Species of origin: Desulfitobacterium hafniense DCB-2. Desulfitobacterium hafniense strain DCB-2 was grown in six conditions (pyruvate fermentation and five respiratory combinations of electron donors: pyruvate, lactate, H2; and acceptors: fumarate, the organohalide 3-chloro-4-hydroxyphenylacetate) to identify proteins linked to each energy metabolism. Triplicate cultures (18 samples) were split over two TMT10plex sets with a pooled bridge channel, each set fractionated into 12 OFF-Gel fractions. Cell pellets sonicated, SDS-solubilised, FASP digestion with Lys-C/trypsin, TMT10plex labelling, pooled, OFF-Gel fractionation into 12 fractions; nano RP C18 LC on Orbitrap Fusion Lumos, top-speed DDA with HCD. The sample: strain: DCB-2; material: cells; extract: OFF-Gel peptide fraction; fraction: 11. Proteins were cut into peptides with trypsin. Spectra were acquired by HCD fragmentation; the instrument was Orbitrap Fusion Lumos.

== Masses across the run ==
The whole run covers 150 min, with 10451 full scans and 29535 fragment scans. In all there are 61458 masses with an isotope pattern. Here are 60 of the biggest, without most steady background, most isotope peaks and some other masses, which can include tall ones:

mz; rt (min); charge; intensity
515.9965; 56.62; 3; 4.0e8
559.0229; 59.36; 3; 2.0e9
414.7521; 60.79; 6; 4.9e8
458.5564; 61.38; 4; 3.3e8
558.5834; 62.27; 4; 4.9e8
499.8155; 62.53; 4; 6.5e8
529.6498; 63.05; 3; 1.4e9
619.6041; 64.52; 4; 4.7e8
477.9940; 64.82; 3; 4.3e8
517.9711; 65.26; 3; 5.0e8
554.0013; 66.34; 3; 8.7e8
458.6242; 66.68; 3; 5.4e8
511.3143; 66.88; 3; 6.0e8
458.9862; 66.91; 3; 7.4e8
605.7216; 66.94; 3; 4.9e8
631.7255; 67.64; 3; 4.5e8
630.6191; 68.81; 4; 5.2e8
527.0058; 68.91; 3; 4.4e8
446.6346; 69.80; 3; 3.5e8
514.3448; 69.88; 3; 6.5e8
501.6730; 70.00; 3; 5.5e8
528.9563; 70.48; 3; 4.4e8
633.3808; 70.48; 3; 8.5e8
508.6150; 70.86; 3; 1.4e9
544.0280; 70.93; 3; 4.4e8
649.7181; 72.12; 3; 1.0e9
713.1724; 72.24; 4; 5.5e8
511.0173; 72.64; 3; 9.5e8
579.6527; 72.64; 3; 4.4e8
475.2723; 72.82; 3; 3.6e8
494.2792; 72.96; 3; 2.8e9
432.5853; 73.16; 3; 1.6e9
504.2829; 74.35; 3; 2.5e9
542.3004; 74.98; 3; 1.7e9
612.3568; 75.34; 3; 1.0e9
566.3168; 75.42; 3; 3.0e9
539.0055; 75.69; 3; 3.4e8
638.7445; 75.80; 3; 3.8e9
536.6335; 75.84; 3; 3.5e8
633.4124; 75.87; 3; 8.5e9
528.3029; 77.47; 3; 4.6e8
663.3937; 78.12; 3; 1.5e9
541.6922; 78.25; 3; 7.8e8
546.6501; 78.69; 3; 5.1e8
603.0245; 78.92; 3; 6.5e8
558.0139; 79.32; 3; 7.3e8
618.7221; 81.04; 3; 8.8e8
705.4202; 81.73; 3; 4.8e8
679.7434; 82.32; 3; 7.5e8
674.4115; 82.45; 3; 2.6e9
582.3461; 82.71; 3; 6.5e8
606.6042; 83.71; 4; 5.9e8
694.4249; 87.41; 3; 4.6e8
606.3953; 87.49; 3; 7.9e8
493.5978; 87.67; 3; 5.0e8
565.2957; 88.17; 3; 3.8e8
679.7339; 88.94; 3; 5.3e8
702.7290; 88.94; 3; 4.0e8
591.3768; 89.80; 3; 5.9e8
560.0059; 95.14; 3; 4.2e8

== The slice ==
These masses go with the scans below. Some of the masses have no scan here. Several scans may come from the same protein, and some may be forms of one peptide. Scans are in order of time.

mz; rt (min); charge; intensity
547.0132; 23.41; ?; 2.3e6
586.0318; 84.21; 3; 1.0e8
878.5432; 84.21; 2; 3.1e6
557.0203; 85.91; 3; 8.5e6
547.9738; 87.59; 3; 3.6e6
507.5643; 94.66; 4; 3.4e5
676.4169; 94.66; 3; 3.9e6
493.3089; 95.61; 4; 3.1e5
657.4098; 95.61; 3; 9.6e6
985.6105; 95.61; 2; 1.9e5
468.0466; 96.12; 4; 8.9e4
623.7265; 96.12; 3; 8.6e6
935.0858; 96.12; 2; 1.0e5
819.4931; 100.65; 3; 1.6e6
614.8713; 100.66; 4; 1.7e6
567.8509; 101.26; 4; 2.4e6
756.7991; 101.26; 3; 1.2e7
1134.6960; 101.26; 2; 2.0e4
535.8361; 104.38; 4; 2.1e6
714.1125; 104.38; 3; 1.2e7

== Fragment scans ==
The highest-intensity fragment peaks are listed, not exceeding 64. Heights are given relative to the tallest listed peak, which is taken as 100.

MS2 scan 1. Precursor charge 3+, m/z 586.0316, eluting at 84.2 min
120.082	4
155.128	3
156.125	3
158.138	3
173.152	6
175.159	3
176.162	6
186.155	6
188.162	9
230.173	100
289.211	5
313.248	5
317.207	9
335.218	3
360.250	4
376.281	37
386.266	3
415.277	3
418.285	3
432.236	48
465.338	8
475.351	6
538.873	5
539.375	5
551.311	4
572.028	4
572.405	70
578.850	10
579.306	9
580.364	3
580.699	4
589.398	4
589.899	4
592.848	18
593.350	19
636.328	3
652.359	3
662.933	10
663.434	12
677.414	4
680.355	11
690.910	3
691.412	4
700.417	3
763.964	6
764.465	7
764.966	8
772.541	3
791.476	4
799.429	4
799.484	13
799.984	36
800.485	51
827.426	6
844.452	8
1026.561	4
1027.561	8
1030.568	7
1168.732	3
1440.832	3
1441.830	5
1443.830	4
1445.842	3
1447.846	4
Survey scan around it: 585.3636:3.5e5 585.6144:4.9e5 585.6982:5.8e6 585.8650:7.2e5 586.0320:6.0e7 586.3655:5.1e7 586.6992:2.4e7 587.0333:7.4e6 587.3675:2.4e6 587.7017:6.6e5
Identified fragments:
| m/z | ion |
|---|---|
| 376.281 | y1 |
| 475.351 | y2 |
| 572.405 | y3 |
| 465.338 | y4++ |
| 538.873 | y5++ |
| 589.398 | y6++ |
| 662.933 | y7++ |
| 317.207 | b1 |
| 432.236 | b2 |
| 579.306 | b3 |
| 680.355 | b4 |
| 827.426 | b5 |
| 592.848 | b6++ |
| 690.910 | b8++ |
| 289.211 | a1 |
| 551.311 | a3 |
| 652.359 | a4 |
| 799.429 | a5 |
| 120.082 | imm F |
| 230.173 | intact tag |
| 539.375 | y5++ 13C |
| 589.899 | y6++ 13C |
| 593.350 | b6++ 13C |
| 663.434 | y7++ 13C |
| 691.412 | b8++ 13C |
Likeliest peptide: (+229.16)-SDFTFK(+229.16)PVK(+229.16)
Probability: 99%

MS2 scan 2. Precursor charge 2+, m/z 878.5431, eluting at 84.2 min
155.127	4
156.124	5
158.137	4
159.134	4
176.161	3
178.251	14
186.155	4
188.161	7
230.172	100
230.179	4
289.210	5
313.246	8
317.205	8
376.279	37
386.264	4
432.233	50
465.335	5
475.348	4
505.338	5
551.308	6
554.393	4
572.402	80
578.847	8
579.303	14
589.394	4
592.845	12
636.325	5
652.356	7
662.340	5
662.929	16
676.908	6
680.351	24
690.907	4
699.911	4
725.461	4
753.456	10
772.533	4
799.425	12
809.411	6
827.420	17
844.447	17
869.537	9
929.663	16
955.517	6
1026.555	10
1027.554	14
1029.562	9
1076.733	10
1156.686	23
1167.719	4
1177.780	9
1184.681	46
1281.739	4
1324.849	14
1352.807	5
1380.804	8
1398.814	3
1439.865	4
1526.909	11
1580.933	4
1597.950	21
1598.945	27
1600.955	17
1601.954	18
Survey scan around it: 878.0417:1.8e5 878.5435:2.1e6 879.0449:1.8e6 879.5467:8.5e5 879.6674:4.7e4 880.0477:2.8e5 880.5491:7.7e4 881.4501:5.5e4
Same neutral mass as scan 1, at another charge and at about the same time. Shared peaks include that scan's b6++, b8++, y1, y2, y3, y4++, y6++ and y7++.
Identified fragments:
| m/z | ion |
|---|---|
| 376.279 | y1 |
| 475.348 | y2 |
| 572.402 | y3 |
| 929.663 | y4 |
| 465.335 | y4++ |
| 1076.733 | y5 |
| 1177.780 | y6 |
| 589.394 | y6++ |
| 1324.849 | y7 |
| 662.929 | y7++ |
| 317.205 | b1 |
| 432.233 | b2 |
| 579.303 | b3 |
| 680.351 | b4 |
| 827.420 | b5 |
| 1184.681 | b6 |
| 592.845 | b6++ |
| 1281.739 | b7 |
| 1380.804 | b8 |
| 690.907 | b8++ |
| 554.393 | y3-H2O |
| 662.340 | b4-H2O |
| 809.411 | b5-H2O |
| 289.210 | a1 |
| 551.308 | a3 |
| 652.356 | a4 |
| 799.425 | a5 |
| 1156.686 | a6 |
| 1352.807 | a8 |
| 869.537 | precursor-H2O++ |
| 505.338 | FK(+229.16) internal |
| 753.456 | FTFK(+229.16) internal |
| 230.172 | intact tag |
Likeliest peptide: (+229.16)-SDFTFK(+229.16)PVK(+229.16)
Probability: 99%

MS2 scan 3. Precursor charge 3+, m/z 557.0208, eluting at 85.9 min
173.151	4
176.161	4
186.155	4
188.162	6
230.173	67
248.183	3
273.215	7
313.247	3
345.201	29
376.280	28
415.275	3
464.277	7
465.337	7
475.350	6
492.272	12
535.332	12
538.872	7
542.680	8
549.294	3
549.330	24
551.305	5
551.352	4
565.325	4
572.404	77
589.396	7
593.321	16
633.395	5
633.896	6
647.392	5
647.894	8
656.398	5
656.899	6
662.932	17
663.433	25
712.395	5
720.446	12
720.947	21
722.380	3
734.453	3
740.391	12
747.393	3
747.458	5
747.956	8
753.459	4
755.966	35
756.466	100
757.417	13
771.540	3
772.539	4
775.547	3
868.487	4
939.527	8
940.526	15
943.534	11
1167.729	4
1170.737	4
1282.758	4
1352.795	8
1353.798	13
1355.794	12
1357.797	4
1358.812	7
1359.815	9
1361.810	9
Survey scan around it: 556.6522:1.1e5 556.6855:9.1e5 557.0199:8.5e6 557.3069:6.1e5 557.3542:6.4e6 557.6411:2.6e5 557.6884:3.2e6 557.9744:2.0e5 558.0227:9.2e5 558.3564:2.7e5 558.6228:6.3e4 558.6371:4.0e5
Relative to scan 2, the neutral mass is about 87.03 Da lighter. Shared peaks include scan 2's y1, y2, y3, y4++, y6++ and y7++. Moved by the same mass, divided by the ion's charge: scan 2's b2 to 345.201 (b1 here), b3 to 492.272 (b2 here), b4 to 593.321 (b3 here), b5 to 740.391 (b4 here), b6++ to 549.330 (b5++ here).
Identified fragments:
| m/z | ion |
|---|---|
| 376.280 | y1 |
| 475.350 | y2 |
| 572.404 | y3 |
| 465.337 | y4++ |
| 538.872 | y5++ |
| 589.396 | y6++ |
| 662.932 | y7++ |
| 345.201 | b1 |
| 492.272 | b2 |
| 593.321 | b3 |
| 740.391 | b4 |
| 549.330 | b5++ |
| 647.392 | b7++ |
| 722.380 | b4-H2O |
| 464.277 | a2 |
| 565.325 | a3 |
| 712.395 | a4 |
| 753.459 | FTFK(+229.16) internal |
| 230.173 | intact tag |
| 647.894 | b7++ 13C |
| 663.433 | y7++ 13C |
Likeliest peptide: (+229.16)-DFTFK(+229.16)PVK(+229.16)
Probability: 99%

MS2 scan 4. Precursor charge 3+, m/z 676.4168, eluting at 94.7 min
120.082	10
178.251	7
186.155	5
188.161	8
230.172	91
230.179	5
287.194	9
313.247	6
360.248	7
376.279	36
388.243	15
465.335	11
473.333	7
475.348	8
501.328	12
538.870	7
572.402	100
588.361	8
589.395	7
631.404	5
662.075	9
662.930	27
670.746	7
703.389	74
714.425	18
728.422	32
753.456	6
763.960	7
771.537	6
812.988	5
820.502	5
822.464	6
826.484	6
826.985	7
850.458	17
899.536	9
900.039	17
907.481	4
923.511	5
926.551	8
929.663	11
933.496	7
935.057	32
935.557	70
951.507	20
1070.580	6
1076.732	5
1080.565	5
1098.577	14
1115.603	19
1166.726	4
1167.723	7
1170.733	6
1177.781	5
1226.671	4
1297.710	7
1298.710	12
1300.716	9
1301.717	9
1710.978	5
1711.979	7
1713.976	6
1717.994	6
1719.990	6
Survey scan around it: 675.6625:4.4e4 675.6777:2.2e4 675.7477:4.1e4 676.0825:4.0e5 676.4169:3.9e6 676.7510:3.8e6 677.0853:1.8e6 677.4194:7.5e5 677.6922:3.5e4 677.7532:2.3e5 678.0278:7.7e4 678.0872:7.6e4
Against scan 1, the neutral mass is about 271.16 Da heavier. Shared peaks include scan 1's y1, y2, y3, y4++, y5++, y6++ and y7++. Moved by the same mass: scan 1's b1 to 588.361 (b4 here), b2 to 703.389 (b5 here), b3 to 850.458 (b6 here), b4 to 951.507 (b7 here), b5 to 1098.577 (b8 here).
Identified fragments:
| m/z | ion |
|---|---|
| 376.279 | y1 |
| 475.348 | y2 |
| 572.402 | y3 |
| 929.663 | y4 |
| 465.335 | y4++ |
| 1076.732 | y5 |
| 538.870 | y5++ |
| 1177.781 | y6 |
| 589.395 | y6++ |
| 662.930 | y7++ |
| 763.960 | y9++ |
| 820.502 | y10++ |
| 287.194 | b1 |
| 388.243 | b2 |
| 501.328 | b3 |
| 588.361 | b4 |
| 703.389 | b5 |
| 850.458 | b6 |
| 951.507 | b7 |
| 1098.577 | b8 |
| 728.422 | b9++ |
| 826.484 | b11++ |
| 933.496 | b7-H2O |
| 1080.565 | b8-H2O |
| 360.248 | a2 |
| 473.333 | a3 |
| 822.464 | a6 |
| 923.511 | a7 |
| 1070.580 | a8 |
| 670.746 | precursor-NH3+++ |
| 753.456 | FTFK(+229.16) internal |
| 120.082 | imm F |
| 230.172 | intact tag |
| 826.985 | b11++ 13C |
Likeliest peptide: (+229.16)-GTLSDFTFK(+229.16)PVK(+229.16)
Probability: 99%

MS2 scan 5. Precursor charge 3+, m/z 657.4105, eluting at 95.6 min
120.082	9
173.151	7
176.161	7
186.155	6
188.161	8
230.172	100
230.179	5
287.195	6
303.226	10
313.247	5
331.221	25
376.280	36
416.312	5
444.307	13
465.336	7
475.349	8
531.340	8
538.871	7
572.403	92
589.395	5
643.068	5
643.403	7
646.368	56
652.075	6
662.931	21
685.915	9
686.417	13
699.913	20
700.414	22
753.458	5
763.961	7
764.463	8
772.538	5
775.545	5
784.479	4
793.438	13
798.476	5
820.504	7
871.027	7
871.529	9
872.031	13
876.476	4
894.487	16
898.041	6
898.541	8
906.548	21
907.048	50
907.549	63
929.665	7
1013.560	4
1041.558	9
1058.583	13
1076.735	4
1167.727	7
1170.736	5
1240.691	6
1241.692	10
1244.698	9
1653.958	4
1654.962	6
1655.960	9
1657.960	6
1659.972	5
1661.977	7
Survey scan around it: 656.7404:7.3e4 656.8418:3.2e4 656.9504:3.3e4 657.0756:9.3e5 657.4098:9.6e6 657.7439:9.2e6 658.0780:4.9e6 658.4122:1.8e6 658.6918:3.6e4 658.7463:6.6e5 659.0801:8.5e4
Relative to scan 4, the neutral mass is about 57.02 Da lighter. Shared peaks include scan 4's y4, y4++, y5, y5++, y6++, y7++, y9++ and y10++. Moved by the same mass: that scan's b2 to 331.221 (b1 here), b3 to 444.307 (b2 here), b4 to 531.340 (b3 here), b5 to 646.368 (b4 here), b6 to 793.438 (b5 here).
Identified fragments:
| m/z | ion |
|---|---|
| 376.280 | y1 |
| 475.349 | y2 |
| 572.403 | y3 |
| 929.665 | y4 |
| 465.336 | y4++ |
| 1076.735 | y5 |
| 538.871 | y5++ |
| 589.395 | y6++ |
| 662.931 | y7++ |
| 763.961 | y9++ |
| 820.504 | y10++ |
| 331.221 | b1 |
| 444.307 | b2 |
| 531.340 | b3 |
| 646.368 | b4 |
| 793.438 | b5 |
| 894.487 | b6 |
| 1041.558 | b7 |
| 699.913 | b8++ |
| 876.476 | b6-H2O |
| 303.226 | a1 |
| 416.312 | a2 |
| 1013.560 | a7 |
| 753.458 | FTFK(+229.16) internal |
| 120.082 | imm F |
| 230.172 | intact tag |
| 700.414 | b8++ 13C |
| 764.463 | y9++ 13C |
Likeliest peptide: (+229.16)-TLSDFTFK(+229.16)PVK(+229.16)
Probability: 99%

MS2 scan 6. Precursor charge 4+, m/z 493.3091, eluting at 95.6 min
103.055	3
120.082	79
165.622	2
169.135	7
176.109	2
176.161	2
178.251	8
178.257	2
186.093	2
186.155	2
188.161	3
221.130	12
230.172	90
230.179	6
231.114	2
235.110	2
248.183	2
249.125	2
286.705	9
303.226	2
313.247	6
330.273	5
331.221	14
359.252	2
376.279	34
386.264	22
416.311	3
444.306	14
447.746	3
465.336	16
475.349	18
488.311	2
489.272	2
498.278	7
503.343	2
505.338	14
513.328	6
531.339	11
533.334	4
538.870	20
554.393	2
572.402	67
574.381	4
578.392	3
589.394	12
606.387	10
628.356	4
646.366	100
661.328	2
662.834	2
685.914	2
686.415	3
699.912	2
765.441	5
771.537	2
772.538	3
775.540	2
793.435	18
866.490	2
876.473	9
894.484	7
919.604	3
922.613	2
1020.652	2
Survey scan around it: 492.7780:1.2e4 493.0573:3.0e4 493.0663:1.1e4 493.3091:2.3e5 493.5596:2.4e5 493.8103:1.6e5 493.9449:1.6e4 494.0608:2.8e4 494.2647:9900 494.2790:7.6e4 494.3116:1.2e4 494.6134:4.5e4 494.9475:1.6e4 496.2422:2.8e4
The same neutral mass as scan 5, in a different charge state and at about the same time. Recurring here: scan 5's b6, b8++, y1, y2, y3, y4++, y5++ and y6++.
Identified fragments:
| m/z | ion |
|---|---|
| 376.279 | y1 |
| 475.349 | y2 |
| 572.402 | y3 |
| 286.705 | y3++ |
| 465.336 | y4++ |
| 538.870 | y5++ |
| 589.394 | y6++ |
| 331.221 | b1 |
| 444.306 | b2 |
| 531.339 | b3 |
| 646.366 | b4 |
| 793.435 | b5 |
| 894.484 | b6 |
| 699.912 | b8++ |
| 359.252 | y1-NH3 |
| 554.393 | y3-H2O |
| 513.328 | b3-H2O |
| 628.356 | b4-H2O |
| 876.473 | b6-H2O |
| 303.226 | a1 |
| 416.311 | a2 |
| 503.343 | a3 |
| 765.441 | a5 |
| 866.490 | a6 |
| 221.130 | FT-CO internal |
| 231.114 | FT-H2O internal |
| 249.125 | FT internal |
| 505.338 | FK(+229.16) internal |
| 606.387 | TFK(+229.16) internal |
| 120.082 | imm F |
| 230.172 | intact tag |
Likeliest peptide: (+229.16)-TLSDFTFK(+229.16)PVK(+229.16)
Probability: 99%

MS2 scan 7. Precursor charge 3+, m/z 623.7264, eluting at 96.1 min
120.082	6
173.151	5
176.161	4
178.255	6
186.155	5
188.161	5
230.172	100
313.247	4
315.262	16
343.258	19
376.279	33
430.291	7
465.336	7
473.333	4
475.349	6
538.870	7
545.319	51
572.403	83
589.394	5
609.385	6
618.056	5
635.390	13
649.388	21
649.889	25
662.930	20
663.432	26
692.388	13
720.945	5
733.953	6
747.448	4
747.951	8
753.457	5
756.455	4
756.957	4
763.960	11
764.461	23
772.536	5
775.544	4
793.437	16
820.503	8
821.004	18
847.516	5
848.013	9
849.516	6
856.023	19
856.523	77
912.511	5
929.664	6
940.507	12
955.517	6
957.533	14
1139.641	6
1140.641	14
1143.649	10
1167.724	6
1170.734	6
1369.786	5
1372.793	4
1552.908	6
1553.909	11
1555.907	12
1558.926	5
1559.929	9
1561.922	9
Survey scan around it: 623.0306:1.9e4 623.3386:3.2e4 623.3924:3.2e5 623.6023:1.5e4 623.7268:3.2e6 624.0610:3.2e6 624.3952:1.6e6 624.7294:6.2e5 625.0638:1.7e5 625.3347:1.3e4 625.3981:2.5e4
Relative to scan 6, this peptide measures about 101.05 Da lighter. Recurring here: that scan's y1, y2, y3, y4++, y5++ and y6++. Moved by the same mass: that scan's b2 to 343.258 (b1 here), b3 to 430.291 (b2 here), b4 to 545.319 (b3 here), b5 to 692.388 (b4 here), b6 to 793.437 (b5 here).
Identified fragments:
| m/z | ion |
|---|---|
| 376.279 | y1 |
| 475.349 | y2 |
| 572.403 | y3 |
| 929.664 | y4 |
| 465.336 | y4++ |
| 538.870 | y5++ |
| 589.394 | y6++ |
| 662.930 | y7++ |
| 763.960 | y9++ |
| 343.258 | b1 |
| 430.291 | b2 |
| 545.319 | b3 |
| 692.388 | b4 |
| 793.437 | b5 |
| 940.507 | b6 |
| 649.388 | b7++ |
| 747.448 | b9++ |
| 315.262 | a1 |
| 912.511 | a6 |
| 618.056 | precursor-NH3+++ |
| 753.457 | FTFK(+229.16) internal |
| 120.082 | imm F |
| 230.172 | intact tag |
| 649.889 | b7++ 13C |
| 663.432 | y7++ 13C |
Likeliest peptide: (+229.16)-LSDFTFK(+229.16)PVK(+229.16)
Probability: 99%

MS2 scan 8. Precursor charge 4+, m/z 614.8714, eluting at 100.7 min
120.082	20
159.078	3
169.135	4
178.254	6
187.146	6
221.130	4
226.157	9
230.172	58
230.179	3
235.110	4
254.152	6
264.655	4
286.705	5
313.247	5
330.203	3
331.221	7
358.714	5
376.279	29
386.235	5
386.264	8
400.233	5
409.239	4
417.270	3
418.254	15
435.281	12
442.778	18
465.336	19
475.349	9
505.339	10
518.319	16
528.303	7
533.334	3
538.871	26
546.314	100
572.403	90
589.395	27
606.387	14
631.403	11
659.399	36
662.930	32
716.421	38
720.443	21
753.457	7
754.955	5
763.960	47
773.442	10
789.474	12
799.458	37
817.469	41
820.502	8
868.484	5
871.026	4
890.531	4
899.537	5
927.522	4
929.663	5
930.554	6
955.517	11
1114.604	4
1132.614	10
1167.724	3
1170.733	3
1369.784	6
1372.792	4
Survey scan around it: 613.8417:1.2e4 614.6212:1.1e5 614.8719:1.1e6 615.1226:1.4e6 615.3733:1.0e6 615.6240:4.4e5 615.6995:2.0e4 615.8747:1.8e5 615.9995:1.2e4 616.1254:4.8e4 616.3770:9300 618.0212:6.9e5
Relative to scan 4, this peptide measures about 429.23 Da heavier. Shared peaks include that scan's y3, y4, y4++, y5++, y6++, y7++, y9++ and y10++. Shifted by that mass: that scan's b1 to 716.421 (b5 here), b2 to 817.469 (b6 here), b3 to 930.554 (b7 here), b5 to 1132.614 (b9 here).
Identified fragments:
| m/z | ion |
|---|---|
| 376.279 | y1 |
| 475.349 | y2 |
| 572.403 | y3 |
| 286.705 | y3++ |
| 929.663 | y4 |
| 465.336 | y4++ |
| 538.871 | y5++ |
| 589.395 | y6++ |
| 662.930 | y7++ |
| 720.443 | y8++ |
| 763.960 | y9++ |
| 820.502 | y10++ |
| 871.026 | y11++ |
| 899.537 | y12++ |
| 331.221 | b1 |
| 418.254 | b2 |
| 546.314 | b3 |
| 659.399 | b4 |
| 716.421 | b5 |
| 817.469 | b6 |
| 930.554 | b7 |
| 1132.614 | b9 |
| 754.955 | y9-H2O++ |
| 890.531 | y12-H2O++ |
| 528.303 | b3-H2O |
| 799.458 | b6-H2O |
| 1114.604 | b9-H2O |
| 518.319 | a3 |
| 631.403 | a4 |
| 789.474 | a6 |
| 159.078 | GT internal |
| 505.339 | FK(+229.16) internal |
| 606.387 | TFK(+229.16) internal |
| 753.457 | FTFK(+229.16) internal |
| 120.082 | imm F |
| 230.172 | intact tag |
Likeliest peptide: (+229.16)-TSQIGTLSDFTFK(+229.16)PVK(+229.16)
Probability: 99%

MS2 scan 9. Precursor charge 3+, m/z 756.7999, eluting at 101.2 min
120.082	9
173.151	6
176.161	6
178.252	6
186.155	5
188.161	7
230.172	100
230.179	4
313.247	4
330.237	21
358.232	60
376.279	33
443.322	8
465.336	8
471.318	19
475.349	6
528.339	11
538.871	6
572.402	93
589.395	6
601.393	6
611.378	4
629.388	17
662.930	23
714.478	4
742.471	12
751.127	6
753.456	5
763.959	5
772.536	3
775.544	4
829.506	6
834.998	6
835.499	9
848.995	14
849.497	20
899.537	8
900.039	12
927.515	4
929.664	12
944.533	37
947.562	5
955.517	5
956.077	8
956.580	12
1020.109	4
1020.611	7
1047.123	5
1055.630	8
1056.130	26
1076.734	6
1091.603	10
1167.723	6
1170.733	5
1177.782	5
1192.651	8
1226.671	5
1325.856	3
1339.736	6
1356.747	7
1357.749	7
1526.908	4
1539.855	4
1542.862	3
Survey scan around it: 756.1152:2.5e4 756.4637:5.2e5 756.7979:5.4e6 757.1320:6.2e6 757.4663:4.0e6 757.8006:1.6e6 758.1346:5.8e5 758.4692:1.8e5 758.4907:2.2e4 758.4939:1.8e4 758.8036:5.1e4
Against scan 8, this peptide measures about 188.08 Da lighter. The peaks in common include scan 8's y3, y4, y4++, y5++, y6++, y7++, y9++ and y12++. Moved by the same mass: scan 8's b3 to 358.232 (b1 here), b4 to 471.318 (b2 here), b5 to 528.339 (b3 here), b6 to 629.388 (b4 here), b7 to 742.471 (b5 here).
Identified fragments:
| m/z | ion |
|---|---|
| 376.279 | y1 |
| 475.349 | y2 |
| 572.402 | y3 |
| 929.664 | y4 |
| 465.336 | y4++ |
| 1076.734 | y5 |
| 538.871 | y5++ |
| 1177.782 | y6 |
| 589.395 | y6++ |
| 662.930 | y7++ |
| 1526.908 | y9 |
| 763.959 | y9++ |
| 899.537 | y12++ |
| 956.077 | y13++ |
| 358.232 | b1 |
| 471.318 | b2 |
| 528.339 | b3 |
| 629.388 | b4 |
| 742.471 | b5 |
| 829.506 | b6 |
| 944.533 | b7 |
| 1091.603 | b8 |
| 1192.651 | b9 |
| 848.995 | b11++ |
| 947.562 | y13-NH3++ |
| 611.378 | b4-H2O |
| 927.515 | b7-NH3 |
| 330.237 | a1 |
| 443.322 | a2 |
| 601.393 | a4 |
| 714.478 | a5 |
| 751.127 | precursor-NH3+++ |
| 753.456 | FTFK(+229.16) internal |
| 120.082 | imm F |
| 230.172 | intact tag |
| 849.497 | b11++ 13C |
| 900.039 | y12++ 13C |
| 956.580 | y13++ 13C |
Likeliest peptide: (+229.16)-QIGTLSDFTFK(+229.16)PVK(+229.16)
Probability: 99%

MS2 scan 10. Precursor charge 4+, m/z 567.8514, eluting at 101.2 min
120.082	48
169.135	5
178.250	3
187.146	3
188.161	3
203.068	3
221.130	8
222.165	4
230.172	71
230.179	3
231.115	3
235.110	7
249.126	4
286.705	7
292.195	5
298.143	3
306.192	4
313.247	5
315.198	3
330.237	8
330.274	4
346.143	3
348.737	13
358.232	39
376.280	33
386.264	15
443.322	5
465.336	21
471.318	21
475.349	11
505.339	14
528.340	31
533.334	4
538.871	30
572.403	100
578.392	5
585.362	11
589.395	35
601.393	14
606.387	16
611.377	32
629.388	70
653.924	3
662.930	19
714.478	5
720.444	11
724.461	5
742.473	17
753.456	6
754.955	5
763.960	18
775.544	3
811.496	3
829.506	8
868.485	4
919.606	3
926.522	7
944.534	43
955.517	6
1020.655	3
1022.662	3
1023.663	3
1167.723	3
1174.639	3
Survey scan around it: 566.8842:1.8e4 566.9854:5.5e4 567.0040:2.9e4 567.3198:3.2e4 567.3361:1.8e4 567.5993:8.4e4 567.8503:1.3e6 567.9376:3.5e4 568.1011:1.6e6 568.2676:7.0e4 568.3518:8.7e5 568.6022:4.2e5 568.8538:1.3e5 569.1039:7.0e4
Same neutral mass as scan 9, in a different charge state and at about the same time. The peaks in common include scan 9's y1, y2, y3, y4++, y5++, y6++, y7++ and y9++.
Identified fragments:
| m/z | ion |
|---|---|
| 376.280 | y1 |
| 475.349 | y2 |
| 572.403 | y3 |
| 286.705 | y3++ |
| 465.336 | y4++ |
| 538.871 | y5++ |
| 589.395 | y6++ |
| 662.930 | y7++ |
| 720.444 | y8++ |
| 763.960 | y9++ |
| 358.232 | b1 |
| 471.318 | b2 |
| 528.340 | b3 |
| 629.388 | b4 |
| 742.473 | b5 |
| 829.506 | b6 |
| 944.534 | b7 |
| 653.924 | y7-H2O++ |
| 754.955 | y9-H2O++ |
| 611.377 | b4-H2O |
| 724.461 | b5-H2O |
| 811.496 | b6-H2O |
| 926.522 | b7-H2O |
| 1174.639 | b9-H2O |
| 330.237 | a1 |
| 443.322 | a2 |
| 601.393 | a4 |
| 714.478 | a5 |
| 203.068 | SD internal |
| 221.130 | FT-CO internal |
| 231.115 | FT-H2O internal |
| 249.126 | FT internal |
| 505.339 | FK(+229.16) internal |
| 606.387 | TFK(+229.16) internal |
| 753.456 | FTFK(+229.16) internal |
| 120.082 | imm F |
| 230.172 | intact tag |
Likeliest peptide: (+229.16)-QIGTLSDFTFK(+229.16)PVK(+229.16)
Probability: 99%

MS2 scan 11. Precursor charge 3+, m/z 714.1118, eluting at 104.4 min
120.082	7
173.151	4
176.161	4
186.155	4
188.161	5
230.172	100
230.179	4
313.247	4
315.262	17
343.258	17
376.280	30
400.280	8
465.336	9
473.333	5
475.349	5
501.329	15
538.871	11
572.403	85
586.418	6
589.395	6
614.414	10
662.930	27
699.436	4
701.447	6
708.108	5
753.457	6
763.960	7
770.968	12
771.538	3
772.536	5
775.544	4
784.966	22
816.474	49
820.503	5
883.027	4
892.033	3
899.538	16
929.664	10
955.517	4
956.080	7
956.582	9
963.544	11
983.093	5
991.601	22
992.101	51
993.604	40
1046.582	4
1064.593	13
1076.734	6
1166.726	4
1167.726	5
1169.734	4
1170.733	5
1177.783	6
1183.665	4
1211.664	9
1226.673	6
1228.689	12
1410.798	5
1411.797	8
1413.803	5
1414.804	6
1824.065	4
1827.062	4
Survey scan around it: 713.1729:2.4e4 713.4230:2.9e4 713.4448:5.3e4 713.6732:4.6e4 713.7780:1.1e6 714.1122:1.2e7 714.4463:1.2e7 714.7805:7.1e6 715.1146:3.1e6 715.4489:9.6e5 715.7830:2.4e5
Compared with scan 4, this peptide measures about 113.09 Da heavier. The peaks in common include scan 4's y4++, y5, y5++, y6, y6++, y7++, y9++ and y10++. Shifted by that mass: scan 4's b1 to 400.280 (b2 here), b2 to 501.329 (b3 here), b3 to 614.414 (b4 here), b4 to 701.447 (b5 here), b5 to 816.474 (b6 here).
Identified fragments:
| m/z | ion |
|---|---|
| 376.280 | y1 |
| 475.349 | y2 |
| 572.403 | y3 |
| 929.664 | y4 |
| 465.336 | y4++ |
| 1076.734 | y5 |
| 538.871 | y5++ |
| 1177.783 | y6 |
| 589.395 | y6++ |
| 662.930 | y7++ |
| 763.960 | y9++ |
| 820.503 | y10++ |
| 899.538 | y12++ |
| 343.258 | b1 |
| 400.280 | b2 |
| 501.329 | b3 |
| 614.414 | b4 |
| 701.447 | b5 |
| 816.474 | b6 |
| 963.544 | b7 |
| 1064.593 | b8 |
| 1211.664 | b9 |
| 784.966 | b10++ |
| 883.027 | b12++ |
| 1046.582 | b8-H2O |
| 315.262 | a1 |
| 473.333 | a3 |
| 586.418 | a4 |
| 1183.665 | a9 |
| 708.108 | precursor-H2O+++ |
| 753.457 | FTFK(+229.16) internal |
| 120.082 | imm F |
| 230.172 | intact tag |
Likeliest peptide: (+229.16)-IGTLSDFTFK(+229.16)PVK(+229.16)
Probability: 99%

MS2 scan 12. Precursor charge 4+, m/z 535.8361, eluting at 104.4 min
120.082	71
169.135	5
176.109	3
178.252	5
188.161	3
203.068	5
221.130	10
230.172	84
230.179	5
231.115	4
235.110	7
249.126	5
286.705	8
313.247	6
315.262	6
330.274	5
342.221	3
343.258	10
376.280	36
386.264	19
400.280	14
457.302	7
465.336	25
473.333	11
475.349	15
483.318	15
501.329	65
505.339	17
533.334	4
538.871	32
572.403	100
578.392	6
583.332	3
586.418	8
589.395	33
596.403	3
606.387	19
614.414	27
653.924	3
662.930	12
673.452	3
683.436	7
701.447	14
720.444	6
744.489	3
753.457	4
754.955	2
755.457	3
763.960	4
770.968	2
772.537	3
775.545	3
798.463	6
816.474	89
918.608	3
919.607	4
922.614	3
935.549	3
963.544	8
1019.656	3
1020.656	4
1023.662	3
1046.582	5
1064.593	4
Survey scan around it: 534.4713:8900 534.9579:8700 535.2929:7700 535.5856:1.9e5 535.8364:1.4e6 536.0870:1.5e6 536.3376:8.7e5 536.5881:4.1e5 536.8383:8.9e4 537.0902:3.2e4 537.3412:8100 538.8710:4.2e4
Same neutral mass as scan 11, in a different charge state and at about the same time. Recurring here: scan 11's y1, y2, y3, y4++, y5++, y6++, y7++ and y9++.
Identified fragments:
| m/z | ion |
|---|---|
| 376.280 | y1 |
| 475.349 | y2 |
| 572.403 | y3 |
| 286.705 | y3++ |
| 465.336 | y4++ |
| 538.871 | y5++ |
| 589.395 | y6++ |
| 662.930 | y7++ |
| 720.444 | y8++ |
| 763.960 | y9++ |
| 343.258 | b1 |
| 400.280 | b2 |
| 501.329 | b3 |
| 614.414 | b4 |
| 701.447 | b5 |
| 816.474 | b6 |
| 963.544 | b7 |
| 1064.593 | b8 |
| 653.924 | y7-H2O++ |
| 754.955 | y9-H2O++ |
| 483.318 | b3-H2O |
| 596.403 | b4-H2O |
| 683.436 | b5-H2O |
| 798.463 | b6-H2O |
| 1046.582 | b8-H2O |
| 315.262 | a1 |
| 473.333 | a3 |
| 586.418 | a4 |
| 673.452 | a5 |
| 935.549 | a7 |
| 203.068 | SD internal |
| 221.130 | FT-CO internal |
| 231.115 | FT-H2O internal |
| 249.126 | FT internal |
| 505.339 | FK(+229.16) internal |
| 606.387 | TFK(+229.16) internal |
| 753.457 | FTFK(+229.16) internal |
| 120.082 | imm F |
| 230.172 | intact tag |
| 755.457 | y9-H2O++ 13C |
Likeliest peptide: (+229.16)-IGTLSDFTFK(+229.16)PVK(+229.16)
Probability: 99%

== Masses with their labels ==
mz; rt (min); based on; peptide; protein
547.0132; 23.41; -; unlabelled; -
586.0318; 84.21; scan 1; (+229.16)-SDFTFK(+229.16)PVK(+229.16); Putative cell wall binding repeat 2-containing protein (B8FWI6)
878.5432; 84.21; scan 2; (+229.16)-SDFTFK(+229.16)PVK(+229.16); Putative cell wall binding repeat 2-containing protein (B8FWI6)
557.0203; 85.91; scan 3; (+229.16)-DFTFK(+229.16)PVK(+229.16); Putative cell wall binding repeat 2-containing protein (B8FWI6)
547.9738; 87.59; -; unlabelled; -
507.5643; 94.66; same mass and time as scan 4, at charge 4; (+229.16)-GTLSDFTFK(+229.16)PVK(+229.16); Putative cell wall binding repeat 2-containing protein (B8FWI6)
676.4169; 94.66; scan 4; (+229.16)-GTLSDFTFK(+229.16)PVK(+229.16); Putative cell wall binding repeat 2-containing protein (B8FWI6)
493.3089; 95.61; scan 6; (+229.16)-TLSDFTFK(+229.16)PVK(+229.16); Putative cell wall binding repeat 2-containing protein (B8FWI6)
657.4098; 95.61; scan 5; (+229.16)-TLSDFTFK(+229.16)PVK(+229.16); Putative cell wall binding repeat 2-containing protein (B8FWI6)
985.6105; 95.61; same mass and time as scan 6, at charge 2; (+229.16)-TLSDFTFK(+229.16)PVK(+229.16); Putative cell wall binding repeat 2-containing protein (B8FWI6)
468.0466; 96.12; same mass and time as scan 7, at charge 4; (+229.16)-LSDFTFK(+229.16)PVK(+229.16); Putative cell wall binding repeat 2-containing protein (B8FWI6)
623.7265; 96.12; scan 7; (+229.16)-LSDFTFK(+229.16)PVK(+229.16); Putative cell wall binding repeat 2-containing protein (B8FWI6)
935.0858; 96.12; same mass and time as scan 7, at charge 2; (+229.16)-LSDFTFK(+229.16)PVK(+229.16); Putative cell wall binding repeat 2-containing protein (B8FWI6)
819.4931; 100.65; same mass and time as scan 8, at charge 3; (+229.16)-TSQIGTLSDFTFK(+229.16)PVK(+229.16); Putative cell wall binding repeat 2-containing protein (B8FWI6)
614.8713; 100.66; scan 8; (+229.16)-TSQIGTLSDFTFK(+229.16)PVK(+229.16); Putative cell wall binding repeat 2-containing protein (B8FWI6)
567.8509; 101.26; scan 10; (+229.16)-QIGTLSDFTFK(+229.16)PVK(+229.16); Putative cell wall binding repeat 2-containing protein (B8FWI6)
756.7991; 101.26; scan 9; (+229.16)-QIGTLSDFTFK(+229.16)PVK(+229.16); Putative cell wall binding repeat 2-containing protein (B8FWI6)
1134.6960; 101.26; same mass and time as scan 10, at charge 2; (+229.16)-QIGTLSDFTFK(+229.16)PVK(+229.16); Putative cell wall binding repeat 2-containing protein (B8FWI6)
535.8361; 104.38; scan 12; (+229.16)-IGTLSDFTFK(+229.16)PVK(+229.16); Putative cell wall binding repeat 2-containing protein (B8FWI6)
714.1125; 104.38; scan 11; (+229.16)-IGTLSDFTFK(+229.16)PVK(+229.16); Putative cell wall binding repeat 2-containing protein (B8FWI6)

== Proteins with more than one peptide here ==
- Scans 1, 2, 3, 4, 5, 6, 7, 8, 9, 10, 11 and 12: 8 peptides of Putative cell wall binding repeat 2-containing protein (Dhaf_4483, B8FWI6). These scans cover residues 498-513 of its 1135 residues.